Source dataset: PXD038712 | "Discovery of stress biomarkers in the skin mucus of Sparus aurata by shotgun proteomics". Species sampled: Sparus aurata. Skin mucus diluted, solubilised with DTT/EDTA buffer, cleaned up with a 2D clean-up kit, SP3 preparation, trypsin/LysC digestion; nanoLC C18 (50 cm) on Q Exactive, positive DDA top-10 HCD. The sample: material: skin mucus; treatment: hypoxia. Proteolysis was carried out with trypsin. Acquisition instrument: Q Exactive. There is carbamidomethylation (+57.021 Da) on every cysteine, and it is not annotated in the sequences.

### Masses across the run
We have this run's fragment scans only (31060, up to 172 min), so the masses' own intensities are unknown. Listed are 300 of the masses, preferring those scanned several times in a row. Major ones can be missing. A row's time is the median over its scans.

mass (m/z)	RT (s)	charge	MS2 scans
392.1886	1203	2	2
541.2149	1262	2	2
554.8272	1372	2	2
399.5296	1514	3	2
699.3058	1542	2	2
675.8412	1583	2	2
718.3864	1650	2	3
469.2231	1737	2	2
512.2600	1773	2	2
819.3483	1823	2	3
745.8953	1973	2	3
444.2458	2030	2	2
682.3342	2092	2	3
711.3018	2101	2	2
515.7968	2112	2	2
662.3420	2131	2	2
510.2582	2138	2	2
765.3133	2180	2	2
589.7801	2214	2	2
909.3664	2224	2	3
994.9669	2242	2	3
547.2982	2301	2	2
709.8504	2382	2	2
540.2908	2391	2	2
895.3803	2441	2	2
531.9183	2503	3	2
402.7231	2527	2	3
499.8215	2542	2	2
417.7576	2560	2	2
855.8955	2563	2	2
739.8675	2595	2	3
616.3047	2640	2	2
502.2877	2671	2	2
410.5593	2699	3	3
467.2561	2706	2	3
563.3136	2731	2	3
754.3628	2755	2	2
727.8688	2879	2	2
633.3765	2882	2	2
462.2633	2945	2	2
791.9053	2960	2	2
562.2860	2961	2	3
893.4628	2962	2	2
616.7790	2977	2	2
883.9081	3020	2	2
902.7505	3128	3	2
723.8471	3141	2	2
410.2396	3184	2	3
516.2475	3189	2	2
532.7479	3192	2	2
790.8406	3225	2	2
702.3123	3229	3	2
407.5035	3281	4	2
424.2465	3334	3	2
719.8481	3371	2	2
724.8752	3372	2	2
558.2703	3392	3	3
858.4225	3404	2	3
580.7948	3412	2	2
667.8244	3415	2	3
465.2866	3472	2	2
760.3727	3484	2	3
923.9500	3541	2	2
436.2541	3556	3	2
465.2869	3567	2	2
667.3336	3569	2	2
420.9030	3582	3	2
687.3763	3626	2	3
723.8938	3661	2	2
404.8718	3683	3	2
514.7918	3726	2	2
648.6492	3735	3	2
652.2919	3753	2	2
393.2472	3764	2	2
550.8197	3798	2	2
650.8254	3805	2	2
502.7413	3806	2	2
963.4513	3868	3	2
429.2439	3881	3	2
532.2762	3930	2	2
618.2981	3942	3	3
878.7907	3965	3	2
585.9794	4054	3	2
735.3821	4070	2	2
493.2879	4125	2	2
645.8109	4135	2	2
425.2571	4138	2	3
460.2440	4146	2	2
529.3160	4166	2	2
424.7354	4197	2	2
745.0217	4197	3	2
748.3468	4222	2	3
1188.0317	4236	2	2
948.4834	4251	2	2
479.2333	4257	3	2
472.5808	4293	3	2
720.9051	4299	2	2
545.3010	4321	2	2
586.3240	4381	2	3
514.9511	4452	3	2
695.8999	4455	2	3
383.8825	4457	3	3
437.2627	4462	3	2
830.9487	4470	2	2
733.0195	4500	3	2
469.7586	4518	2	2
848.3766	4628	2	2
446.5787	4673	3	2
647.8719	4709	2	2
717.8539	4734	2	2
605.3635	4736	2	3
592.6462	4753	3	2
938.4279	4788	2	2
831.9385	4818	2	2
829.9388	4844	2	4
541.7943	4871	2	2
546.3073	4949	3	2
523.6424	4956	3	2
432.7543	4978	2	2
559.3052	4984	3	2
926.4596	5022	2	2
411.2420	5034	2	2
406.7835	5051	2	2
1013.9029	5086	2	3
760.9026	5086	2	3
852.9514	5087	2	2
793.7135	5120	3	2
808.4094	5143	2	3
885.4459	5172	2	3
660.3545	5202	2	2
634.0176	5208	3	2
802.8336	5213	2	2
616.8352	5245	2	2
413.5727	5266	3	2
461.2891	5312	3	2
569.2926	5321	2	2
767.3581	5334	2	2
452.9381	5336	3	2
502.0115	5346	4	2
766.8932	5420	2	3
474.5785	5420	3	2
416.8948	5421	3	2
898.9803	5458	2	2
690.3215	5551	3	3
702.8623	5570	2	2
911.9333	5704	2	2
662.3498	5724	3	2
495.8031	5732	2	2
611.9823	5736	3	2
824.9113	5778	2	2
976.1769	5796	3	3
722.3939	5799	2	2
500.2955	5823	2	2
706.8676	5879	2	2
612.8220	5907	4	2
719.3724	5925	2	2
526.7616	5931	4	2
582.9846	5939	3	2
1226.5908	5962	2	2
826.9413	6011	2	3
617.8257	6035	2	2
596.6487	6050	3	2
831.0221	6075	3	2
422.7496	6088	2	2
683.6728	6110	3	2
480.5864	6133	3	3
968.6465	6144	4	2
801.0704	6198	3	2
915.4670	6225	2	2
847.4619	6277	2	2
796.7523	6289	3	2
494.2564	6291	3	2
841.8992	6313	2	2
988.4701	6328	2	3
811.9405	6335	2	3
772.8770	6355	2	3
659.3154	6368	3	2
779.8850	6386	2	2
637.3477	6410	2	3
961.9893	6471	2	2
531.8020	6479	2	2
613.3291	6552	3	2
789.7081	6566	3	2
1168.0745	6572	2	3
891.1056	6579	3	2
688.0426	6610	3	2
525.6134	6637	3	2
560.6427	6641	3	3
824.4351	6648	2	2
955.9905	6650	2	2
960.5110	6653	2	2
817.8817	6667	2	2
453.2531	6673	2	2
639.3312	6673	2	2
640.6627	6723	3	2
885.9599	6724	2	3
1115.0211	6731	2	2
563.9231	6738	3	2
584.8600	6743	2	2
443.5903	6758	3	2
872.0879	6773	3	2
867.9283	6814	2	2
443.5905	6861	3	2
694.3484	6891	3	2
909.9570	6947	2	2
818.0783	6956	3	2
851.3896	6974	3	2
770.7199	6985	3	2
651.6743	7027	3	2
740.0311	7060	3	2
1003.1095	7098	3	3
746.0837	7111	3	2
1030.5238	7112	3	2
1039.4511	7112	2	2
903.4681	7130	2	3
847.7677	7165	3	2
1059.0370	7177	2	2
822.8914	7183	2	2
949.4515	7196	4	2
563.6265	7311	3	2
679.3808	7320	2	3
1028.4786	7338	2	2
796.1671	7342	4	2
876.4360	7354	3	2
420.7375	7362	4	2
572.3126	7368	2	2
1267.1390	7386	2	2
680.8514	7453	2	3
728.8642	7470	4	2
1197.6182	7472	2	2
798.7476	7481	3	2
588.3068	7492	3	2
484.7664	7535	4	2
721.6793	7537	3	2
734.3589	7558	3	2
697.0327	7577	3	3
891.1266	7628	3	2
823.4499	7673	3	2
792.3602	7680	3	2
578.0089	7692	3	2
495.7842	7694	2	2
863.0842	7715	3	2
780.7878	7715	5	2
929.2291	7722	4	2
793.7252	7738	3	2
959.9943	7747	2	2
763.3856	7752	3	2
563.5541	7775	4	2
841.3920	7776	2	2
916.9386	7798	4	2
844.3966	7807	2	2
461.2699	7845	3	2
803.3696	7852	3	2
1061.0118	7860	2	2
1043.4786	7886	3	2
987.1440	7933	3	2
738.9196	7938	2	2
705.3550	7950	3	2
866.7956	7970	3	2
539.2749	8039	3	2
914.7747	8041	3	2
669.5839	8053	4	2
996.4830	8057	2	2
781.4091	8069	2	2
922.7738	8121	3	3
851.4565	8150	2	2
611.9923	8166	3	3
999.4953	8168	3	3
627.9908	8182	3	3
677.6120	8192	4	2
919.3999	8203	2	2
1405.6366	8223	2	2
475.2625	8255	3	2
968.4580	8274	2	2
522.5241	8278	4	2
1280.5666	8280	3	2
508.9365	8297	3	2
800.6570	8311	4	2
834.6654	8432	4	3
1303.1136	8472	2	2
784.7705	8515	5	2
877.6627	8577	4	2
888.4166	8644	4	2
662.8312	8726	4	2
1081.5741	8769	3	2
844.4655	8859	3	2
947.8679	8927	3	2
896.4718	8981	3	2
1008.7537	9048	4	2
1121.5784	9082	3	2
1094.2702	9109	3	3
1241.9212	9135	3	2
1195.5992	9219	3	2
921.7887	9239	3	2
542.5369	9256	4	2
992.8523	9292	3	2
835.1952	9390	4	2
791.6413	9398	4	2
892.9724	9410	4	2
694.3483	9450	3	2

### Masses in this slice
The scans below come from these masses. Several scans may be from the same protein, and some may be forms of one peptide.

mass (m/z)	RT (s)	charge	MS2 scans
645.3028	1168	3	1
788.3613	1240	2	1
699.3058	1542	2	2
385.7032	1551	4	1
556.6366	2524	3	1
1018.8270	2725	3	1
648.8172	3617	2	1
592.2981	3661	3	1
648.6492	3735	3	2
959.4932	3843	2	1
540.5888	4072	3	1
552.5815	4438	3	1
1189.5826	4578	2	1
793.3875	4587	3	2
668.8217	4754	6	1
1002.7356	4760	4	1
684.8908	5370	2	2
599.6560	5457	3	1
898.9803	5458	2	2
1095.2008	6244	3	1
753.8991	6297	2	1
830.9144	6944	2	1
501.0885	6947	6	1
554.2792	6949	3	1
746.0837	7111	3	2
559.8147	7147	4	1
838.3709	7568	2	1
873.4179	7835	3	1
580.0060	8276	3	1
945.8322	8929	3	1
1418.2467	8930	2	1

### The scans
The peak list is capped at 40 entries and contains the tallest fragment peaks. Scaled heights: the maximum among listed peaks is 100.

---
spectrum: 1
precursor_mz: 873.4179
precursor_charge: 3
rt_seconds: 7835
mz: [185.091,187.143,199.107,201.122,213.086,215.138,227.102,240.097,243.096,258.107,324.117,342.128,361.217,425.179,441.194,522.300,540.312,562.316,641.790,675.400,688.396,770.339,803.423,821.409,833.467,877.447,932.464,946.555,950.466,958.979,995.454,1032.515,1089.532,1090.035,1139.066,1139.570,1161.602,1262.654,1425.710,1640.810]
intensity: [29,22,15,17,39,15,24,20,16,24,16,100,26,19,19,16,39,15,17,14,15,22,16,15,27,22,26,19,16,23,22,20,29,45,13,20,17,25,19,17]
Peptide call: DPEVNFYLNTYTTKEDIVDSVR
Match probability: 90%
Source protein: Collagen type VI alpha 3 chain (COL6A3, A0A671VCD1)
Assigned peaks: 185.091 is a2+, 199.107 is internal PE-CO, 213.086 is b2+, 227.102 is internal PE, 324.117 is b3-H2O+, 342.128 is b3+, 361.217 is y3+, 425.179 is internal NFY, 441.194 is b4+, 688.396 is y6+, 803.423 is y7+, 877.447 is y15++, 932.464 is y8+, 950.466 is y16-NH3++, 958.979 is y16++, 1032.515 is y17++, 1089.532 is y18++, 1090.035 is y18++ iso1, 1139.066 is y19++, 1139.570 is y19++ iso1, 1161.602 is y10+, 1262.654 is y11+, 1425.710 is y12+, 1640.810 is y14+

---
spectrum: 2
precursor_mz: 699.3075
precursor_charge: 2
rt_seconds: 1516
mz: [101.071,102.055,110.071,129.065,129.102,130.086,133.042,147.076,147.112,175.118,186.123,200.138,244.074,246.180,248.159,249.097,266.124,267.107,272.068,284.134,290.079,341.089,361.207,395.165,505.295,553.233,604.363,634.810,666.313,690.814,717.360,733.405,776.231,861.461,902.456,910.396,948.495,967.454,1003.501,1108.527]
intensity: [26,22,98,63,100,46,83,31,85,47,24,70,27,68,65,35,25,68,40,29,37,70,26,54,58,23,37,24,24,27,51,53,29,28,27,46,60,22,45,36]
Peptide call: ECCSQEVSAVTK
Match probability: 99%
Source protein: Programmed cell death 2 (PDCD2, A0A671U1L4)
Assigned peaks: 101.071 is immonium Q, 102.055 is a1+, 129.102 is y1-H2O+, 130.086 is y1-NH3+, 133.042 is immonium C(cam), 147.112 is y1+, 248.159 is y2+, 272.068 is b2-H2O+, 290.079 is b2+, 505.295 is y5+, 604.363 is y6+, 733.405 is y7+, 776.231 is b6-H2O+, 861.461 is y8+, 948.495 is y9+, 1108.527 is y10+

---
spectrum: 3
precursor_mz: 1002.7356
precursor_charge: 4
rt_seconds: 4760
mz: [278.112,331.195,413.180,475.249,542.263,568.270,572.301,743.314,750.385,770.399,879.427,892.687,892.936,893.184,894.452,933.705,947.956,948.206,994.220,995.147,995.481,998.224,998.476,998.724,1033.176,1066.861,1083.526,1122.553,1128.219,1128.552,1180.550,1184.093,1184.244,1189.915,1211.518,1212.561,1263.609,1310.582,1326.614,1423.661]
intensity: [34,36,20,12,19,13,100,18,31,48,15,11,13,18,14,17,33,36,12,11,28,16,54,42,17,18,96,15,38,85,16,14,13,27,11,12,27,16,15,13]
Peptide call: GYGYGQGAGTLSTDKGESLGITHEEPAPHRPTSNPNPSK
Match probability: 90%
Source protein: Cysteine and glycine-rich protein 1 (CSRP1, A0A671WEY6)
Assigned peaks: 278.112 is b3+, 331.195 is y3+, 750.385 is y14++, 879.427 is y16++, 947.956 is y17++, 995.147 is y28+++, 995.481 is y28+++ iso1, 998.224 is prec-H2O++++, 998.476 is y18++, 1083.526 is y20++, 1128.219 is y33+++, 1128.552 is y33+++ iso1, 1189.915 is y35+++

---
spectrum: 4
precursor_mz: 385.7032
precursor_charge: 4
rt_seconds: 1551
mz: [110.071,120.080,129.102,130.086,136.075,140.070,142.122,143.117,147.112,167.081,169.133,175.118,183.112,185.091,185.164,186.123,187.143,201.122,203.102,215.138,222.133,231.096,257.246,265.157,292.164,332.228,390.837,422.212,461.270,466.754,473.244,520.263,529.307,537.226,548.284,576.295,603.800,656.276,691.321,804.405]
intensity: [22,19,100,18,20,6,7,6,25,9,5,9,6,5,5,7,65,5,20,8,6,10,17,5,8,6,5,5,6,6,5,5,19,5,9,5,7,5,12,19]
Peptide call: TITEYKIDDEGKK
Match probability: 99%
Source protein: Eukaryotic translation initiation factor 3 subunit G (EIF3G, A0A671WZM3)
Assigned peaks: 129.102 is y1-H2O+, 130.086 is y1-NH3+, 136.075 is immonium Y, 147.112 is y1+, 187.143 is a2+, 215.138 is b2+, 222.133 is y4-H2O++, 332.228 is y3+, 461.270 is y4+, 466.754 is y8++, 548.284 is y9++, 576.295 is y5+, 603.800 is y10-H2O++, 691.321 is y6+, 804.405 is y7+

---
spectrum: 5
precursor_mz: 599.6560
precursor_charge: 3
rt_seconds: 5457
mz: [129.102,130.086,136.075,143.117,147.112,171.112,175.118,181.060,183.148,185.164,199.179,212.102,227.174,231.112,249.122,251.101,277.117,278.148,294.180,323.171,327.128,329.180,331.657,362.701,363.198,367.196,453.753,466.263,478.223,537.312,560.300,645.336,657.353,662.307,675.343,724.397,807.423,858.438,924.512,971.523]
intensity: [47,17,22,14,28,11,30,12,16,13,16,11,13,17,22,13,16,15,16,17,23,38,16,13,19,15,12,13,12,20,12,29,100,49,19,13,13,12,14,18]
Peptide call: VGINYQPPTAVPGGDLAK
Match probability: 60%
Source protein: Tubulin alpha chain (tuba5, A0A671U7Z7), if the peptide is right
Assigned peaks: 129.102 is a2+, 130.086 is y1-NH3+, 136.075 is immonium Y, 147.112 is y1+, 212.102 is internal PGG, 323.171 is internal QPP, 327.128 is internal PGGD, 329.180 is y7++, 367.196 is b4-NH3+, 466.263 is internal PPTAV, 560.300 is y6+, 657.353 is y7+, 675.343 is b6+

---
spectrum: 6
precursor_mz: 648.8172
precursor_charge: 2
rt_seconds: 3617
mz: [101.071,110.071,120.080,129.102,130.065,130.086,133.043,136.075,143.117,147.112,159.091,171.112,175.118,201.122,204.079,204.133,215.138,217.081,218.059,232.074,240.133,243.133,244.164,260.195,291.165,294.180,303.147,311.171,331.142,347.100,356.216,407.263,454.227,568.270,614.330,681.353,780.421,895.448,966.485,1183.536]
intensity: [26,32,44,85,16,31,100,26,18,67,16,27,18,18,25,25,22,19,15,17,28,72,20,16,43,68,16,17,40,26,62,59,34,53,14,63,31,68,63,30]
Peptide call: LGCADVINYSGK
Match probability: 99%
Source protein: Thioredoxin domain-containing protein 9 (TXNDC9, A0A671XRU4)
Assigned peaks: 129.102 is y1-H2O+, 130.086 is y1-NH3+, 133.043 is immonium C(cam), 136.075 is immonium Y, 143.117 is a2+, 147.112 is y1+, 171.112 is b2+, 204.079 is internal CA-CO, 204.133 is y2+, 218.059 is internal GC, 232.074 is internal CA, 291.165 is y3+, 303.147 is a3+, 331.142 is b3+, 347.100 is internal CAD, 454.227 is y4+, 568.270 is y5+, 681.353 is y6+, 780.421 is y7+, 895.448 is y8+, 966.485 is y9+, 1183.536 is y11+

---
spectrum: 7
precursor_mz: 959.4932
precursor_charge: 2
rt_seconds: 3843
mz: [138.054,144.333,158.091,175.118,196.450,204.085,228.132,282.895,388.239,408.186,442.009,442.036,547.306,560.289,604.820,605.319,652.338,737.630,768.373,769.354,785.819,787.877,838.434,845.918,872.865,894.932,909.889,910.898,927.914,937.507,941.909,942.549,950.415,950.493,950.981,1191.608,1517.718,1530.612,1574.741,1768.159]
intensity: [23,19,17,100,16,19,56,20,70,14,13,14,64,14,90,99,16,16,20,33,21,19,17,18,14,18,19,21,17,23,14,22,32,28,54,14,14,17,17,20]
Peptide call: LNVGPNDDRVSVVQYSR
Match probability: 90%
Source protein: Collagen type VI alpha 3 chain (COL6A3, A0A671VCD1)
Assigned peaks: 158.091 is y1-NH3+, 175.118 is y1+, 228.132 is b2+, 408.186 is y3-NH3+, 547.306 is y9++, 604.820 is y10++, 605.319 is y10++ iso1, 652.338 is y5+, 787.877 is y14-NH3++, 838.434 is y7+, 845.918 is y15++, 937.507 is y8+, 950.981 is prec-NH3++, 1191.608 is y10-NH3+, 1517.718 is y13-NH3+, 1574.741 is y14-NH3+

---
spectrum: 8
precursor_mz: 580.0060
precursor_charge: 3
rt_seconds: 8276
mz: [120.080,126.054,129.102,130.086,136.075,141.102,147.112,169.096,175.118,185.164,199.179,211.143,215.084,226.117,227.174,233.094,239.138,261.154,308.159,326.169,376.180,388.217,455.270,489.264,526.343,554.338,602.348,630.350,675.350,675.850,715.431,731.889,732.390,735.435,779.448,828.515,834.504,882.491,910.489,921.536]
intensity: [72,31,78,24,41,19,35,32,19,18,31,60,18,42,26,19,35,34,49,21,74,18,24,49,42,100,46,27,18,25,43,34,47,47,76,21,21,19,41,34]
Peptide call: RLQGVPQMLILLN(deam)GGK
Match probability: 99%
Source protein: Collagen type VI alpha 3 chain (COL6A3, A0A671VCD1)
Assigned peaks: 129.102 is y1-H2O+, 130.086 is y1-NH3+, 147.112 is y1+, 261.154 is y3+, 376.180 is y4+, 455.270 is b4+, 489.264 is y5+, 526.343 is a5+, 554.338 is b5+, 602.348 is y6+, 715.431 is y7+, 779.448 is b7+, 828.515 is y8+, 882.491 is a8+, 910.489 is b8+

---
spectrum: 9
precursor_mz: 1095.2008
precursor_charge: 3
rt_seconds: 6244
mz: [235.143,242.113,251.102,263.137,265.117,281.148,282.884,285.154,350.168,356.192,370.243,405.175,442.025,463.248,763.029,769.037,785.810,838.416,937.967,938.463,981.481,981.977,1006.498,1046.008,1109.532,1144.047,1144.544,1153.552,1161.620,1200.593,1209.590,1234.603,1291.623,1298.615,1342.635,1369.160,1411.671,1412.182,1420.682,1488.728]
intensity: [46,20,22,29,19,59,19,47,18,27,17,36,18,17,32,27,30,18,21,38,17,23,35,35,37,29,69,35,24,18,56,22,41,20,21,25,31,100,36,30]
Peptide call: INGLASKGEYKPSGSADQASQQSLYTASYVY
Match probability: 90%
Source protein: Fructose-bisphosphate aldolase B (aldob, P53447)
Assigned peaks: 242.113 is internal PSG, 251.102 is internal SY, 263.137 is y2-H2O+, 265.117 is internal YT, 281.148 is y2+, 285.154 is b3+, 350.168 is internal SYV, 356.192 is internal NGLA, 838.416 is b17++, 937.967 is b19++, 938.463 is b19++ iso1, 981.481 is b20++, 981.977 is b20++ iso1, 1109.532 is b22++, 1144.047 is b23-H2O++, 1144.544 is b23-NH3++, 1161.620 is b11+, 1200.593 is b24-H2O++, 1209.590 is b24++, 1411.671 is b28-H2O++, 1412.182 is b28-NH3++, 1420.682 is b28++

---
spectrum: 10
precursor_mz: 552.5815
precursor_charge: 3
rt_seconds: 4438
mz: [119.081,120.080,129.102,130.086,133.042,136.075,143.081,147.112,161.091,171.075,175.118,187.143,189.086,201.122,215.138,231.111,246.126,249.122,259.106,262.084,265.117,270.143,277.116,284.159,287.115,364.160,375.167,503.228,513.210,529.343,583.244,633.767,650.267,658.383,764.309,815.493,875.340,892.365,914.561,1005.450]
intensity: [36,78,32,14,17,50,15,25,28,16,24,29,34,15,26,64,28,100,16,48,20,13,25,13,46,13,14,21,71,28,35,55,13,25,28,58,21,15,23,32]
Peptide call: EFITCLQNHPEHM
Match probability: 99%
Source protein: Glycerol-3-phosphate dehydrogenase [NAD(+)] (LOC115577296, A0A671WUQ5)
Assigned peaks: 120.080 is immonium F, 133.042 is immonium C(cam), 187.143 is internal IT-CO, 215.138 is internal IT, 249.122 is a2+, 259.106 is b2-H2O+, 262.084 is internal TC, 277.116 is b2+, 287.115 is y2+, 364.160 is internal HPE, 375.167 is internal ITC, 503.228 is y8++, 513.210 is y4+, 583.244 is y9++, 633.767 is y10++, 650.267 is y5+, 764.309 is y6+, 875.340 is y7-NH3+, 892.365 is y7+, 1005.450 is y8+

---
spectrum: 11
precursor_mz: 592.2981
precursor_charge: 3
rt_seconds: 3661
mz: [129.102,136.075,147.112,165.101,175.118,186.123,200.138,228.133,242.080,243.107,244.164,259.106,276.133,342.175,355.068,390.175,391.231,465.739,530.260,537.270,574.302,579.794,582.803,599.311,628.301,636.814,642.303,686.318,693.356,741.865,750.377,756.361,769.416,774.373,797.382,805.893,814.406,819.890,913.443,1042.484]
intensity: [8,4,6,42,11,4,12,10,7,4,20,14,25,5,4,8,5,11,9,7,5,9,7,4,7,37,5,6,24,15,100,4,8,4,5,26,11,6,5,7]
Peptide call: FQNINVENIEENRR
Match probability: 99%
Source protein: Fructose-bisphosphate aldolase B (aldob, P53447)
Assigned peaks: 175.118 is y1+, 200.138 is internal NI-CO, 228.133 is internal NI, 243.107 is internal QN, 259.106 is b2-NH3+, 276.133 is b2+, 342.175 is internal NIN, 390.175 is b3+, 465.739 is y7++, 530.260 is y8++, 574.302 is y4+, 579.794 is y9++, 628.301 is y10-NH3++, 636.814 is y10++, 686.318 is y5-NH3+, 693.356 is y11++, 741.865 is y12-NH3++, 750.377 is y12++, 805.893 is y13-NH3++, 814.406 is y13++, 913.443 is y7-NH3+, 1042.484 is y8-NH3+

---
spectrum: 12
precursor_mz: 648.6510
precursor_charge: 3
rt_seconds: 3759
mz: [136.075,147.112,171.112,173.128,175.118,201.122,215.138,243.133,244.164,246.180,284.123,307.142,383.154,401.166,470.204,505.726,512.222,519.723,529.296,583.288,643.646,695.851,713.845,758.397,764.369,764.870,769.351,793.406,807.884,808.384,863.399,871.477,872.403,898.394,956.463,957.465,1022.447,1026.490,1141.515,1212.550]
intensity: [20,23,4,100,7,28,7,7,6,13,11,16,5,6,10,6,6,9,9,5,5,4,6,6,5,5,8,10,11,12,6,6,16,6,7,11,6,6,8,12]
Peptide call: SLESTTLADKEGEIYCK
Match probability: 90%
Source protein: Cysteine and glycine-rich protein 1 (CSRP1, A0A671WEY6)
Assigned peaks: 136.075 is immonium Y, 147.112 is y1+, 173.128 is a2+, 201.122 is b2+, 215.138 is internal TL, 243.133 is internal LE, 307.142 is y2+, 470.204 is y3+, 583.288 is y4+, 713.845 is y12++, 764.369 is y13++, 764.870 is y13++ iso1, 769.351 is y6+, 807.884 is y14++, 808.384 is y14++ iso1, 863.399 is y15-H2O++, 872.403 is y15++, 898.394 is y7+, 1026.490 is y8+, 1141.515 is y9+, 1212.550 is y10+

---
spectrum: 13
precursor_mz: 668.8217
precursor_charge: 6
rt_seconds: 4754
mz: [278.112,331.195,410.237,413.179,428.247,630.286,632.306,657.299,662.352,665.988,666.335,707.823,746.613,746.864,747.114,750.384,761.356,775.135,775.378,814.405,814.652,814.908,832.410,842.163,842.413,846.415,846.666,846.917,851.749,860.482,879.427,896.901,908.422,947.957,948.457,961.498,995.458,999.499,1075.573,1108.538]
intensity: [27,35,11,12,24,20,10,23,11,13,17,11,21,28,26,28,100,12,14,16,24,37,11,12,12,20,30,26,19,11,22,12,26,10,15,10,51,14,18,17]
Same neutral mass as scan 3, at another charge and at about the same time. Recurring here: scan 3's b3+, y3+, y14++, y16++ and y17++.
Peptide call: GYGYGQGAGTLSTDKGESLGITHEEPAPHRPTSNPNPSK
Match probability: 60%
Source protein: Cysteine and glycine-rich protein 1 (CSRP1, A0A671WEY6), if the peptide is right
Assigned peaks: 278.112 is b3+, 331.195 is y3+, 413.179 is internal SNPN, 632.306 is y17+++, 665.988 is y18+++, 666.335 is y12++, 750.384 is y14++, 814.908 is y15++, 832.410 is y23+++, 879.427 is y16++, 947.957 is y17++, 948.457 is y17++ iso1

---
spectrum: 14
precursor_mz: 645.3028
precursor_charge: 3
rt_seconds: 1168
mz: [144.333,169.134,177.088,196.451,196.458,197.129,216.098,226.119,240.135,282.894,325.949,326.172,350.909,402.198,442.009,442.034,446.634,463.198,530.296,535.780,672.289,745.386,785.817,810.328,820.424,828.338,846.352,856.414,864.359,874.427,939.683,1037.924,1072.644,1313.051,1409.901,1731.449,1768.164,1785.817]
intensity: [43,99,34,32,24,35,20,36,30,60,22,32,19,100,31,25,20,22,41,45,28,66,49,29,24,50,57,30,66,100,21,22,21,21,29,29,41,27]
Peptide call: ETKEDSSSPVESQKPQAS
Match probability: 90%
Source protein: REST corepressor 1 (RCOR1, A0A671YNV4)
Assigned peaks: 177.088 is y2+, 326.172 is internal PVE, 402.198 is y4+, 530.296 is y5+, 535.780 is y10++, 672.289 is b6-H2O+, 745.386 is y7+, 846.352 is b8-H2O+, 856.414 is y8-H2O+, 864.359 is b8+, 874.427 is y8+

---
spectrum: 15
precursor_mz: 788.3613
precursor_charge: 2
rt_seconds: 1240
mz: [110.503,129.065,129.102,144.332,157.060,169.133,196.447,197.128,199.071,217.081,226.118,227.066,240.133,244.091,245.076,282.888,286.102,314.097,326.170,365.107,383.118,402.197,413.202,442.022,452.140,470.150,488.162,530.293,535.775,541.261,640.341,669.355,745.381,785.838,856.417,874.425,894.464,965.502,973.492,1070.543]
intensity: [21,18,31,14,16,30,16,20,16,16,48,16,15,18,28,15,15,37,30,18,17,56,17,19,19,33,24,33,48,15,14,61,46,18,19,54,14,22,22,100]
Against scan 14, this peptide measures about 358.18 Da lighter. Shared peaks include that scan's y4+, y5+, y7+, y8+ and y10++.
Peptide call: EDSSSPVESQKPQAS
Match probability: 99%
Source protein: REST corepressor 1 (RCOR1, A0A671YNV4)
Assigned peaks: 169.133 is internal PV-CO, 197.128 is internal PV, 217.081 is a2+, 226.118 is internal PQ, 227.066 is b2-H2O+, 245.076 is b2+, 314.097 is b3-H2O+, 326.170 is internal PVE, 402.197 is y4+, 413.202 is internal SPVE, 488.162 is b5-H2O+, 530.293 is y5+, 535.775 is y10++, 541.261 is internal PVESQ, 640.341 is y6-H2O+, 669.355 is internal PVESQK, 745.381 is y7+, 856.417 is y8-H2O+, 874.425 is y8+, 973.492 is y9+, 1070.543 is y10+

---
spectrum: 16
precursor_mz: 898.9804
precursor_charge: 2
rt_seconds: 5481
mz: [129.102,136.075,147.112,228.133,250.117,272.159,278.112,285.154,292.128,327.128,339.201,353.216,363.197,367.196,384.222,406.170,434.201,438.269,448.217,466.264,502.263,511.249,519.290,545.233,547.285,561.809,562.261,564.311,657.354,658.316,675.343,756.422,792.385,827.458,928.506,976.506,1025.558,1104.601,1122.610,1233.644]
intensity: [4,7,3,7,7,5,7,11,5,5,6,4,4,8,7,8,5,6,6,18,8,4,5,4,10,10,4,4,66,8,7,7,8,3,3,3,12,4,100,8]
Peptide call: VGINYQPPTAVPGGDLAK
Match probability: 99%
Source protein: Tubulin alpha chain (tuba5, A0A671U7Z7)
Assigned peaks: 129.102 is a2+, 136.075 is immonium Y, 147.112 is y1+, 228.133 is internal IN, 250.117 is internal NY-CO, 272.159 is internal TAV, 278.112 is internal NY, 285.154 is internal GIN, 292.128 is internal YQ, 327.128 is internal PGGD, 367.196 is b4-NH3+, 384.222 is b4+, 406.170 is internal NYQ, 448.217 is internal GINY, 466.264 is internal PPTAV, 511.249 is internal PGGDLA, 519.290 is a5+, 547.285 is b5+, 561.809 is y12++, 657.354 is y7+, 658.316 is b6-NH3+, 675.343 is b6+, 756.422 is y8+, 827.458 is y9+, 928.506 is y10+, 1025.558 is y11+, 1104.601 is y12-H2O+, 1122.610 is y12+, 1233.644 is y13-NH3+

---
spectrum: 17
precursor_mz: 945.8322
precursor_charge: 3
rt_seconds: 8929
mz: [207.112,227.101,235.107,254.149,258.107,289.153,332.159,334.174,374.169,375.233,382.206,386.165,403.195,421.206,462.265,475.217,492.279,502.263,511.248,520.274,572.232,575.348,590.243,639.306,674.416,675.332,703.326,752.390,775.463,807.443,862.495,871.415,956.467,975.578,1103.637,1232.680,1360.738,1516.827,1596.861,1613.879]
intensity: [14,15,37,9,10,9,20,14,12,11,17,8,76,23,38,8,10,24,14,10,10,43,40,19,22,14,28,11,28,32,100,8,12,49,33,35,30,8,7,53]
Peptide call: YAVSVPEFTDLPGVQEQLSTVLSTVR
Match probability: 99%
Source protein: Collagen type VI alpha 3 chain (COL6A3, A0A671VCD1)
Assigned peaks: 207.112 is a2+, 227.101 is internal PE, 235.107 is b2+, 254.149 is internal PGV, 258.107 is internal QE, 334.174 is b3+, 374.169 is internal PEF, 375.233 is y3+, 382.206 is internal PGVQ, 386.165 is internal QEQ, 403.195 is b4-H2O+, 421.206 is b4+, 462.265 is y4+, 475.217 is internal PEFT, 492.279 is a5+, 502.263 is b5-H2O+, 511.248 is internal PGVQE, 520.274 is b5+, 575.348 is y5+, 590.243 is internal PEFTD, 639.306 is internal PGVQEQ, 674.416 is y6+, 703.326 is internal PEFTDL, 775.463 is y7+, 807.443 is y15++, 862.495 is y8+, 975.578 is y9+, 1103.637 is y10+, 1232.680 is y11+, 1360.738 is y12+, 1516.827 is y14+, 1596.861 is y15-NH3+, 1613.879 is y15+

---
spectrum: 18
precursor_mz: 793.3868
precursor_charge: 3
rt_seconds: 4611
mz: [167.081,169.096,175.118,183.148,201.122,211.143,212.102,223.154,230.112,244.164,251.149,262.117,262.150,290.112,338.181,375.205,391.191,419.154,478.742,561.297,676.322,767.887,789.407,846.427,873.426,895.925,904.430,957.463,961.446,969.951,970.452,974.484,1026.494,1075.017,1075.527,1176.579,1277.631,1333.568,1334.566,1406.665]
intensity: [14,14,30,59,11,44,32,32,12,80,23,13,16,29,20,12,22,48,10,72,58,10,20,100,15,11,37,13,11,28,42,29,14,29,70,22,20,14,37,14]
Peptide call: GTAPLMGTDKETTTQGLDGLSER
Match probability: 99%
Source protein: Fructose-bisphosphate aldolase B (aldob, P53447)
Assigned peaks: 169.096 is internal AP, 175.118 is y1+, 183.148 is internal PL-CO, 201.122 is internal LS, 211.143 is internal PL, 212.102 is b3-H2O+, 230.112 is b3+, 391.191 is y3+, 478.742 is y9-H2O++, 561.297 is y5+, 676.322 is y6+, 767.887 is y14++, 789.407 is y7+, 846.427 is y8+, 895.925 is y17-NH3++, 904.430 is y17++, 957.463 is y9-NH3+, 961.446 is y18-NH3++, 969.951 is y18++, 970.452 is y18++ iso1, 974.484 is y9+, 1026.494 is y19++, 1075.017 is y20++, 1075.527 is y10+, 1176.579 is y11+, 1277.631 is y12+, 1406.665 is y13+

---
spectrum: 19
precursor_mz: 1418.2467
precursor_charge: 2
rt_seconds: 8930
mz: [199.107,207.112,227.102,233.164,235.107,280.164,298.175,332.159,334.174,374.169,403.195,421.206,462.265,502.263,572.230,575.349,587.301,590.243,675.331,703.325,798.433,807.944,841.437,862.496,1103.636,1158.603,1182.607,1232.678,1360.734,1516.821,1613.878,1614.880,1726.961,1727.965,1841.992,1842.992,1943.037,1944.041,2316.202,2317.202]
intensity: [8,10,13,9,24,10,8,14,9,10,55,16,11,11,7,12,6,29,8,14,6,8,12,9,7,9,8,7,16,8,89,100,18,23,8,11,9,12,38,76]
The same neutral mass as scan 17, in a different charge state and at about the same time. Shared peaks include that scan's y4+, y5+, y8+, y10+, y11+, y12+, y14+ and y15+.
Peptide call: YAVSVPEFTDLPGVQEQLSTVLSTVR
Match probability: 99%
Source protein: Collagen type VI alpha 3 chain (COL6A3, A0A671VCD1)
Assigned peaks: 199.107 is internal PE-CO, 207.112 is a2+, 227.102 is internal PE, 235.107 is b2+, 334.174 is b3+, 374.169 is internal PEF, 403.195 is b4-H2O+, 421.206 is b4+, 462.265 is y4+, 502.263 is b5-H2O+, 575.349 is y5+, 590.243 is internal PEFTD, 703.325 is internal PEFTDL, 798.433 is y15-H2O++, 862.496 is y8+, 1103.636 is y10+, 1158.603 is y21++, 1232.678 is y11+, 1360.734 is y12+, 1516.821 is y14+, 1613.878 is y15+, 1614.880 is y15+ iso1, 1726.961 is y16+, 1727.965 is y16+ iso1, 1841.992 is y17+, 1842.992 is y17+ iso1, 1943.037 is y18+, 1944.041 is y18+ iso1, 2316.202 is y21+, 2317.202 is y21+ iso1

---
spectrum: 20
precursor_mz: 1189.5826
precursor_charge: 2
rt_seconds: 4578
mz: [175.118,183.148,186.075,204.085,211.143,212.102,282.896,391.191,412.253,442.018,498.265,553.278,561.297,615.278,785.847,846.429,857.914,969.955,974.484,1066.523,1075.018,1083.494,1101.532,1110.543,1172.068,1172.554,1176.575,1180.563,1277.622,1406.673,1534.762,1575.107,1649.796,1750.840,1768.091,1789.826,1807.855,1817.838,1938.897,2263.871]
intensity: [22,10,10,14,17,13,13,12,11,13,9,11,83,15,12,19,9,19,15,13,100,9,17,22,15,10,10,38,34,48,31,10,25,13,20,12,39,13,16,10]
The same neutral mass as scan 18, at another charge. Recurring here: that scan's y5+, y8+, y9+, y11+, y12+, y13+, y18++ and y20++.
Peptide call: GTAPLMGTDKETTTQGLDGLSER
Match probability: 99%
Source protein: Fructose-bisphosphate aldolase B (aldob, P53447)
Assigned peaks: 175.118 is y1+, 183.148 is internal PL-CO, 211.143 is internal PL, 212.102 is b3-H2O+, 391.191 is y3+, 553.278 is b6-H2O+, 561.297 is y5+, 615.278 is internal PLMGTD, 846.429 is y8+, 969.955 is y18++, 974.484 is y9+, 1075.018 is y20++, 1083.494 is b11-H2O+, 1101.532 is b11+, 1110.543 is y21++, 1176.575 is y11+, 1180.563 is prec-H2O++, 1277.622 is y12+, 1406.673 is y13+, 1534.762 is y14+, 1649.796 is y15+, 1750.840 is y16+, 1789.826 is y17-H2O+, 1807.855 is y17+, 1817.838 is b18+, 1938.897 is y18+

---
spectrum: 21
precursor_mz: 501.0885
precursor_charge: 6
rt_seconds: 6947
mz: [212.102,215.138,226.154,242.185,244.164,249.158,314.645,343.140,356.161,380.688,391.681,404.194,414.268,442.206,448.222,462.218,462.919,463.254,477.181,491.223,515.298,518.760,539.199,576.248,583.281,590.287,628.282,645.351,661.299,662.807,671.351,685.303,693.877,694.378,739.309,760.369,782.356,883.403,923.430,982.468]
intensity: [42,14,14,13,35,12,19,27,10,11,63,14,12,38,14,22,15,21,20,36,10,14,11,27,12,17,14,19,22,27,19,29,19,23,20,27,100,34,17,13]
Peptide call: ALSDHHVYLEGTLLKPNMVTPGHSCPK
Match probability: 99%
Source protein: Fructose-bisphosphate aldolase B (aldob, P53447)
Assigned peaks: 212.102 is internal PN, 215.138 is internal TL, 226.154 is y2-H2O+, 242.185 is internal LK, 244.164 is y2+, 314.645 is y5++, 343.140 is internal PNM, 380.688 is b7++, 391.681 is y7++, 404.194 is y3+, 442.206 is y8++, 462.218 is b8++, 477.181 is internal SDHH, 491.223 is y4+, 518.760 is b9++, 539.199 is internal PGHSC, 583.281 is b10++, 628.282 is y5+, 661.299 is b6+, 662.807 is y12++, 685.303 is y6+, 760.369 is b7+, 782.356 is y7+, 883.403 is y8+, 923.430 is b8+, 982.468 is y9+

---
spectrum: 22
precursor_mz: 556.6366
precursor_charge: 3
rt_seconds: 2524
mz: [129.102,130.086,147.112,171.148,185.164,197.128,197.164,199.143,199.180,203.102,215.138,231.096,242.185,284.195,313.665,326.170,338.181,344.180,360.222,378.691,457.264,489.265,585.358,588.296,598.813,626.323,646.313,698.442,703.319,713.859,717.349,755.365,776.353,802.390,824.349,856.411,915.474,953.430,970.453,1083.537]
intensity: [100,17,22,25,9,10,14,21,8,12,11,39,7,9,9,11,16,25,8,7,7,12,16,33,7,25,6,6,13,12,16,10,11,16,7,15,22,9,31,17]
Peptide call: KLTEIINTEHENVK
Match probability: 99%
Source protein: Glycerol-3-phosphate dehydrogenase [NAD(+)] (LOC115577296, A0A671WUQ5)
Assigned peaks: 129.102 is y1-H2O+, 130.086 is y1-NH3+, 147.112 is y1+, 242.185 is b2+, 313.665 is y5++, 326.170 is internal LTE-H2O, 344.180 is internal LTE, 360.222 is y3+, 457.264 is b8++, 489.265 is y4+, 585.358 is b5+, 598.813 is y10++, 626.323 is y5+, 698.442 is b6+, 713.859 is y12++, 755.365 is y6+, 856.411 is y7+, 953.430 is y8-NH3+, 970.453 is y8+, 1083.537 is y9+

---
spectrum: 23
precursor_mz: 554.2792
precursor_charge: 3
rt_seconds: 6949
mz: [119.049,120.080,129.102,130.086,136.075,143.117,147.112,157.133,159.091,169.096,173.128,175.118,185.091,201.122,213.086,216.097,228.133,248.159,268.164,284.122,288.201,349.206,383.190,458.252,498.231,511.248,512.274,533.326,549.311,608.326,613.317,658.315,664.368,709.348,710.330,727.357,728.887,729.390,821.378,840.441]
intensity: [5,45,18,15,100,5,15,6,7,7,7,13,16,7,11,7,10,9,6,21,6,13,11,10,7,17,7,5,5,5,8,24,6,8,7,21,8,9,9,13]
Peptide call: DPAVQFYLNTYTTK
Match probability: 99%
Source protein: Collagen type VI alpha 3 chain (COL6A3, A0A671VCD1)
Assigned peaks: 120.080 is immonium F, 129.102 is y1-H2O+, 130.086 is y1-NH3+, 136.075 is immonium Y, 147.112 is y1+, 169.096 is internal PA, 185.091 is a2+, 213.086 is b2+, 216.097 is internal NT, 228.133 is internal VQ, 248.159 is y2+, 268.164 is internal PAV, 284.122 is b3+, 349.206 is y3+, 383.190 is b4+, 511.248 is b5+, 512.274 is y4+, 613.317 is y5+, 658.315 is b6+, 709.348 is y6-H2O+, 710.330 is y6-NH3+, 727.357 is y6+, 821.378 is b7+, 840.441 is y7+

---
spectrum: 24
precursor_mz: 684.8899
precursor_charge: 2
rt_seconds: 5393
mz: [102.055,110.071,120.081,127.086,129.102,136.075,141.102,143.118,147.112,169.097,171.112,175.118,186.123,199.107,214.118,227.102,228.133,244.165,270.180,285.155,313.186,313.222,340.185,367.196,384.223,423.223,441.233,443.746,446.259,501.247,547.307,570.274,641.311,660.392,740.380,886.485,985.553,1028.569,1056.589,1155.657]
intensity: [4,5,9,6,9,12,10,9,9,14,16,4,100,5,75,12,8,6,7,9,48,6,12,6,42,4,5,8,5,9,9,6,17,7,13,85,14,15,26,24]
Peptide call: NVVAVPEITEAVK
Match probability: 99%
Source protein: Glycerol-3-phosphate dehydrogenase [NAD(+)] (LOC115577296, A0A671WUQ5)
Assigned peaks: 102.055 is immonium E, 129.102 is y1-H2O+, 143.118 is internal VA-CO, 147.112 is y1+, 171.112 is internal VA, 186.123 is a2+, 199.107 is internal PE-CO, 214.118 is b2+, 227.102 is internal PE, 270.180 is internal VVA, 313.186 is b3+, 340.185 is internal PEI, 367.196 is b4-NH3+, 384.223 is b4+, 441.233 is internal PEIT, 443.746 is y8++, 446.259 is y4+, 547.307 is y5+, 570.274 is internal PEITE, 641.311 is internal PEITEA, 660.392 is y6+, 886.485 is y8+, 985.553 is y9+, 1056.589 is y10+, 1155.657 is y11+

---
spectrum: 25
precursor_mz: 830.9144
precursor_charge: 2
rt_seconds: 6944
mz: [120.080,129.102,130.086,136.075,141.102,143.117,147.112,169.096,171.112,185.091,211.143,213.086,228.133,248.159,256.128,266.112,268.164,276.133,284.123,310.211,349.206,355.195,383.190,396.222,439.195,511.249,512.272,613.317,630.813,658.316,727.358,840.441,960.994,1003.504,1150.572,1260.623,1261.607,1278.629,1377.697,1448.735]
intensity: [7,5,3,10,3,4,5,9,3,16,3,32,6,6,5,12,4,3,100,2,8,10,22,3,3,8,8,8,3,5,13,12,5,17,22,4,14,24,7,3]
Same neutral mass as scan 23, at another charge and at about the same time. Recurring here: scan 23's b6+, y1+, y2+, y3+, y4+, y5+, y6+ and y7+.
Peptide call: DPAVQFYLNTYTTK
Match probability: 99%
Source protein: Collagen type VI alpha 3 chain (COL6A3, A0A671VCD1)
Assigned peaks: 120.080 is immonium F, 129.102 is y1-H2O+, 130.086 is y1-NH3+, 136.075 is immonium Y, 141.102 is internal PA-CO, 143.117 is internal AV-CO, 147.112 is y1+, 169.096 is internal PA, 171.112 is internal AV, 185.091 is a2+, 213.086 is b2+, 228.133 is internal VQ, 248.159 is y2+, 256.128 is a3+, 266.112 is b3-H2O+, 268.164 is internal PAV, 276.133 is internal QF, 284.123 is b3+, 349.206 is y3+, 355.195 is a4+, 383.190 is b4+, 396.222 is internal PAVQ, 439.195 is internal QFY, 511.249 is b5+, 512.272 is y4+, 613.317 is y5+, 630.813 is y10-H2O++, 658.316 is b6+, 727.358 is y6+, 840.441 is y7+, 1003.504 is y8+, 1150.572 is y9+, 1260.623 is y10-H2O+, 1261.607 is y10-NH3+, 1278.629 is y10+, 1377.697 is y11+, 1448.735 is y12+

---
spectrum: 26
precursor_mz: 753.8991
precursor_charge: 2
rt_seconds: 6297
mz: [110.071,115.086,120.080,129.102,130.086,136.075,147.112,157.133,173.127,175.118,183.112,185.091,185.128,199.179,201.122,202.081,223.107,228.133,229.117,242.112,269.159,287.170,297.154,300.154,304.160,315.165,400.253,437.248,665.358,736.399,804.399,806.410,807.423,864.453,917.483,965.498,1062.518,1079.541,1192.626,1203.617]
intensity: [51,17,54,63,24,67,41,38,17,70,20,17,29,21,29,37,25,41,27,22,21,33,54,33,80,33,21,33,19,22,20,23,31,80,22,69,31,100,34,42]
Peptide call: GGSLLNTGAALDYVR
Match probability: 99%
Source protein: a variant or close relative of Collagen type VI alpha 3 chain (COL6A3, A0A671VCD1)
Assigned peaks: 136.075 is immonium Y, 157.133 is internal AL-CO, 173.127 is internal SL-CO, 175.118 is y1+, 183.112 is internal SL-H2O, 185.128 is internal AL, 201.122 is internal SL, 202.081 is b3+, 228.133 is internal LN, 229.117 is internal LD, 287.170 is a4+, 297.154 is b4-H2O+, 300.154 is internal ALD, 315.165 is b4+, 437.248 is y3+, 665.358 is y5+, 736.399 is y6+, 864.453 is y8+, 965.498 is y9+, 1062.518 is y10-NH3+, 1079.541 is y10+, 1192.626 is y11+

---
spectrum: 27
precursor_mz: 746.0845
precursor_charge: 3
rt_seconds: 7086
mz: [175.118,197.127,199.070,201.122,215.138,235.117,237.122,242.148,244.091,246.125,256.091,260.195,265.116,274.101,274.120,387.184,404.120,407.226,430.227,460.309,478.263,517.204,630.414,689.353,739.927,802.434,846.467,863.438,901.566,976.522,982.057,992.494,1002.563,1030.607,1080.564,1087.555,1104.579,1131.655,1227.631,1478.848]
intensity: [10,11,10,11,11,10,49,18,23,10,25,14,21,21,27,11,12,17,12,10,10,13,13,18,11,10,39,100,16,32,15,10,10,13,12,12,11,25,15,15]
Peptide call: LCDQIKPHITEGTIGISLIK
Match probability: 99%
Source protein: Glycerol-3-phosphate dehydrogenase [NAD(+)] (LOC115577296, A0A671WUQ5)
Assigned peaks: 246.125 is a2+, 260.195 is y2+, 274.120 is b2+, 404.120 is internal CDQ, 460.309 is y4+, 517.204 is b4+, 630.414 is y6+, 739.927 is y14++, 901.566 is y9+, 982.057 is y18++, 992.494 is b8+, 1030.607 is y10+, 1087.555 is b9-H2O+, 1131.655 is y11+, 1478.848 is y14+

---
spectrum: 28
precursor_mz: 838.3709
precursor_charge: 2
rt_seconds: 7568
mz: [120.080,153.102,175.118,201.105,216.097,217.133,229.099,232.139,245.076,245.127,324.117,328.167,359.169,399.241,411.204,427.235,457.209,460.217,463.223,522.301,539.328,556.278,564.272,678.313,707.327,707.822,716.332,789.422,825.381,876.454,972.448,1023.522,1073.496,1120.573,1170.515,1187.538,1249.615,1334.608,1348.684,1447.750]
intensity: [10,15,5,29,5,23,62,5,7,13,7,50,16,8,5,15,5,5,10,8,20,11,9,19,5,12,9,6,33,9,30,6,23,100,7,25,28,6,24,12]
Peptide call: EDPFNTFFNTGSSGR
Match probability: 99%
Source protein: Tubulin alpha chain (tuba5, A0A671U7Z7)
Assigned peaks: 120.080 is immonium F, 175.118 is y1+, 232.139 is y2+, 245.076 is b2+, 324.117 is b3-H2O+, 359.169 is internal PFN, 460.217 is internal PFNT, 463.223 is y5+, 564.272 is y6+, 678.313 is y7+, 707.327 is y13-H2O++, 707.822 is y13-NH3++, 716.332 is y13++, 825.381 is y8+, 972.448 is y9+, 1073.496 is y10+, 1170.515 is y11-NH3+, 1187.538 is y11+, 1334.608 is y12+

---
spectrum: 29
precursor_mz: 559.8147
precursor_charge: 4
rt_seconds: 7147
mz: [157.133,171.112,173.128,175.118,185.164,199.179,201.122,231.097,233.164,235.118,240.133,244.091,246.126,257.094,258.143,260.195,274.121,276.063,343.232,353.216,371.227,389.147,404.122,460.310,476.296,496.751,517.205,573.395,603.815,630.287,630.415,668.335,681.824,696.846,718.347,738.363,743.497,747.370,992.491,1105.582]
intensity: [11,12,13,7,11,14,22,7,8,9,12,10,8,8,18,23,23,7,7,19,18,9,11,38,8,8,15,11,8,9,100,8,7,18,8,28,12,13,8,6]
Same neutral mass as scan 27, in a different charge state. Recurring here: scan 27's b2+, b4+, b8+, y2+, y4+ and y6+.
Peptide call: LCDQIKPHITEGTIGISLIK
Match probability: 99%
Source protein: Glycerol-3-phosphate dehydrogenase [NAD(+)] (LOC115577296, A0A671WUQ5)
Assigned peaks: 171.112 is internal IG, 173.128 is internal IS-CO, 201.122 is internal IS, 231.097 is internal TE, 235.118 is internal PH, 240.133 is internal GIS-H2O, 244.091 is internal DQ, 246.126 is a2+, 258.143 is internal GIS, 260.195 is y2+, 274.121 is b2+, 276.063 is internal CD, 371.227 is internal IGIS, 389.147 is b3+, 404.122 is internal CDQ, 460.310 is y4+, 476.296 is internal IKPH, 496.751 is b8++, 517.205 is b4+, 573.395 is y5+, 603.815 is b10++, 630.287 is b5+, 630.415 is y6+, 668.335 is b11++, 696.846 is b12++, 738.363 is b13-H2O++, 743.497 is y7+, 747.370 is b13++, 992.491 is b8+, 1105.582 is b9+

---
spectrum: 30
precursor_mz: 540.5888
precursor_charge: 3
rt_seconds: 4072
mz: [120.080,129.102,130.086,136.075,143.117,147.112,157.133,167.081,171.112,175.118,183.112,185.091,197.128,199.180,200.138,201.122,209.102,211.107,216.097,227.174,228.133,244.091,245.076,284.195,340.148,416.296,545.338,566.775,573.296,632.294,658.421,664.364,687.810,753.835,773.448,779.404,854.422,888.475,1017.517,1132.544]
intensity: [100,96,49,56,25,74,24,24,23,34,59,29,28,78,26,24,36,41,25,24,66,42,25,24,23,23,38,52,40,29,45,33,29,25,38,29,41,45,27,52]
Peptide call: LNEMDEDDLERLK
Match probability: 99%
Source protein: Thioredoxin domain-containing protein 9 (TXNDC9, A0A671XRU4)
Assigned peaks: 129.102 is y1-H2O+, 130.086 is y1-NH3+, 147.112 is y1+, 200.138 is a2+, 211.107 is b2-NH3+, 216.097 is internal NE-CO, 228.133 is b2+, 244.091 is internal NE, 245.076 is internal DE, 340.148 is b3-NH3+, 416.296 is y3+, 545.338 is y4+, 566.775 is y9++, 632.294 is y10++, 658.421 is y5+, 687.810 is y11-H2O++, 753.835 is y12++, 773.448 is y6+, 888.475 is y7+, 1017.517 is y8+, 1132.544 is y9+

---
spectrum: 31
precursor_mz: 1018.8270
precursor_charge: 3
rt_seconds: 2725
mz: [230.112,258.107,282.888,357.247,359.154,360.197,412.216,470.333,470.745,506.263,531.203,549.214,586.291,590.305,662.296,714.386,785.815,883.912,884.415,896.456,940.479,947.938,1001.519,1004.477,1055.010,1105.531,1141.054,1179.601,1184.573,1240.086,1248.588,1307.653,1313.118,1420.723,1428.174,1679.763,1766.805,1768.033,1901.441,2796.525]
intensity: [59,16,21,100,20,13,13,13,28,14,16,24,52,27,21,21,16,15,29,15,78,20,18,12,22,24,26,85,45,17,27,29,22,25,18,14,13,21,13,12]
Peptide call: TVTQEQSATTLQSGAEDGAPAAPEKPEGQR
Match probability: 99%
Source protein: Gastrula zinc finger protein XlCGF48.2-like (LOC115595450, A0A671Z2J0)
Assigned peaks: 230.112 is internal TQ, 258.107 is internal QE, 359.154 is internal TQE, 360.197 is y3+, 412.216 is b4-H2O+, 470.745 is y8++, 506.263 is y9++, 586.291 is y5+, 590.305 is y11++, 714.386 is y6+, 883.912 is y18++, 884.415 is y18++ iso1, 940.479 is y8+, 947.938 is y19++, 1004.477 is y20++, 1055.010 is y21++, 1105.531 is y22++, 1141.054 is y23++, 1179.601 is y11+, 1184.573 is y24++, 1240.086 is y25-NH3++, 1248.588 is y25++, 1307.653 is y13+, 1313.118 is y26++, 1679.763 is y17+, 1766.805 is y18+

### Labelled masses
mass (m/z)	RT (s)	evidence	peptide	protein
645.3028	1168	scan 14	ETKEDSSSPVESQKPQAS	RCOR1
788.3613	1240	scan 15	EDSSSPVESQKPQAS	RCOR1
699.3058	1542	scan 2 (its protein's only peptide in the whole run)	ECCSQEVSAVTK	PDCD2 (rests on one peptide)
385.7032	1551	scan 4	TITEYKIDDEGKK	EIF3G
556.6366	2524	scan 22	KLTEIINTEHENVK	Glycerol-3-phosphate dehydrogenase [NAD(+)] (A0A671WUQ5)
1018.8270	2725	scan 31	TVTQEQSATTLQSGAEDGAPAAPEKPEGQR	Gastrula zinc finger protein XlCGF48.2-like (A0A671Z2J0)
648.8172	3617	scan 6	LGCADVINYSGK	TXNDC9
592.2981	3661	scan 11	FQNINVENIEENRR	aldob
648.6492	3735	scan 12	SLESTTLADKEGEIYCK	CSRP1
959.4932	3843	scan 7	LNVGPNDDRVSVVQYSR	COL6A3
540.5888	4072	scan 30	LNEMDEDDLERLK	TXNDC9
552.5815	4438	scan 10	EFITCLQNHPEHM	Glycerol-3-phosphate dehydrogenase [NAD(+)] (A0A671WUQ5)
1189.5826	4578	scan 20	GTAPLMGTDKETTTQGLDGLSER	aldob
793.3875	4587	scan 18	GTAPLMGTDKETTTQGLDGLSER	aldob
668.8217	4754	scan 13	GYGYGQGAGTLSTDKGESLGITHEEPAPHRPTSNPNPSK (uncertain)	CSRP1, if the peptide is right
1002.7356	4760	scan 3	GYGYGQGAGTLSTDKGESLGITHEEPAPHRPTSNPNPSK	CSRP1
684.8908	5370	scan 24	NVVAVPEITEAVK	Glycerol-3-phosphate dehydrogenase [NAD(+)] (A0A671WUQ5)
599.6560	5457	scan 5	VGINYQPPTAVPGGDLAK (uncertain)	tuba5, if the peptide is right
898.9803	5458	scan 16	VGINYQPPTAVPGGDLAK	tuba5
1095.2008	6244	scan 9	INGLASKGEYKPSGSADQASQQSLYTASYVY	aldob
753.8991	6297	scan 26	GGSLLNTGAALDYVR	a variant or close relative of COL6A3
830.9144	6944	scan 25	DPAVQFYLNTYTTK	COL6A3
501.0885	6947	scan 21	ALSDHHVYLEGTLLKPNMVTPGHSCPK	aldob
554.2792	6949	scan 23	DPAVQFYLNTYTTK	COL6A3
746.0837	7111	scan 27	LCDQIKPHITEGTIGISLIK	Glycerol-3-phosphate dehydrogenase [NAD(+)] (A0A671WUQ5)
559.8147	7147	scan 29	LCDQIKPHITEGTIGISLIK	Glycerol-3-phosphate dehydrogenase [NAD(+)] (A0A671WUQ5)
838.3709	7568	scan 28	EDPFNTFFNTGSSGR	tuba5
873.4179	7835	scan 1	DPEVNFYLNTYTTKEDIVDSVR	COL6A3
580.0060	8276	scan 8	RLQGVPQMLILLN(deam)GGK	COL6A3
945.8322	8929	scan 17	YAVSVPEFTDLPGVQEQLSTVLSTVR	COL6A3
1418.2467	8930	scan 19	YAVSVPEFTDLPGVQEQLSTVLSTVR	COL6A3

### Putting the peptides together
- Scans 1, 7, 8, 17, 19, 23, 25 and 26: 6 peptides of Collagen type VI alpha 3 chain (COL6A3, A0A671VCD1) or of its close relatives.
- Scans 3 and 12: 2 peptides of Cysteine and glycine-rich protein 1 (CSRP1, A0A671WEY6). These scans cover residues 69-107 and 152-168 of its 193 residues. Scan 13 may belong here too.
- Scans 6 and 30: 2 peptides of Thioredoxin domain-containing protein 9 (TXNDC9, A0A671XRU4). These scans cover residues 31-43 and 174-185 of its 222 residues.
- Scans 9, 11, 18, 20 and 21: 4 peptides of Fructose-bisphosphate aldolase B (aldob, P53447). These scans cover residues 44-57, 112-134, 216-242 and 334-364 of its 364 residues.
- Scans 10, 22, 24, 27 and 29: 4 peptides of Glycerol-3-phosphate dehydrogenase [NAD(+)] (LOC115577296, A0A671WUQ5). These scans cover residues 122-135, 145-157, 174-193 and 410-422 of its 422 residues.
- Scans 14 and 15: 2 peptides of REST corepressor 1 (RCOR1, A0A671YNV4). These scans cover residues 470-487 of its 487 residues.
- Scans 16 and 28: 2 peptides of Tubulin alpha chain (tuba5, A0A671U7Z7). These scans cover residues 47-61 and 354-371 of its 450 residues. Scan 5 may belong here too.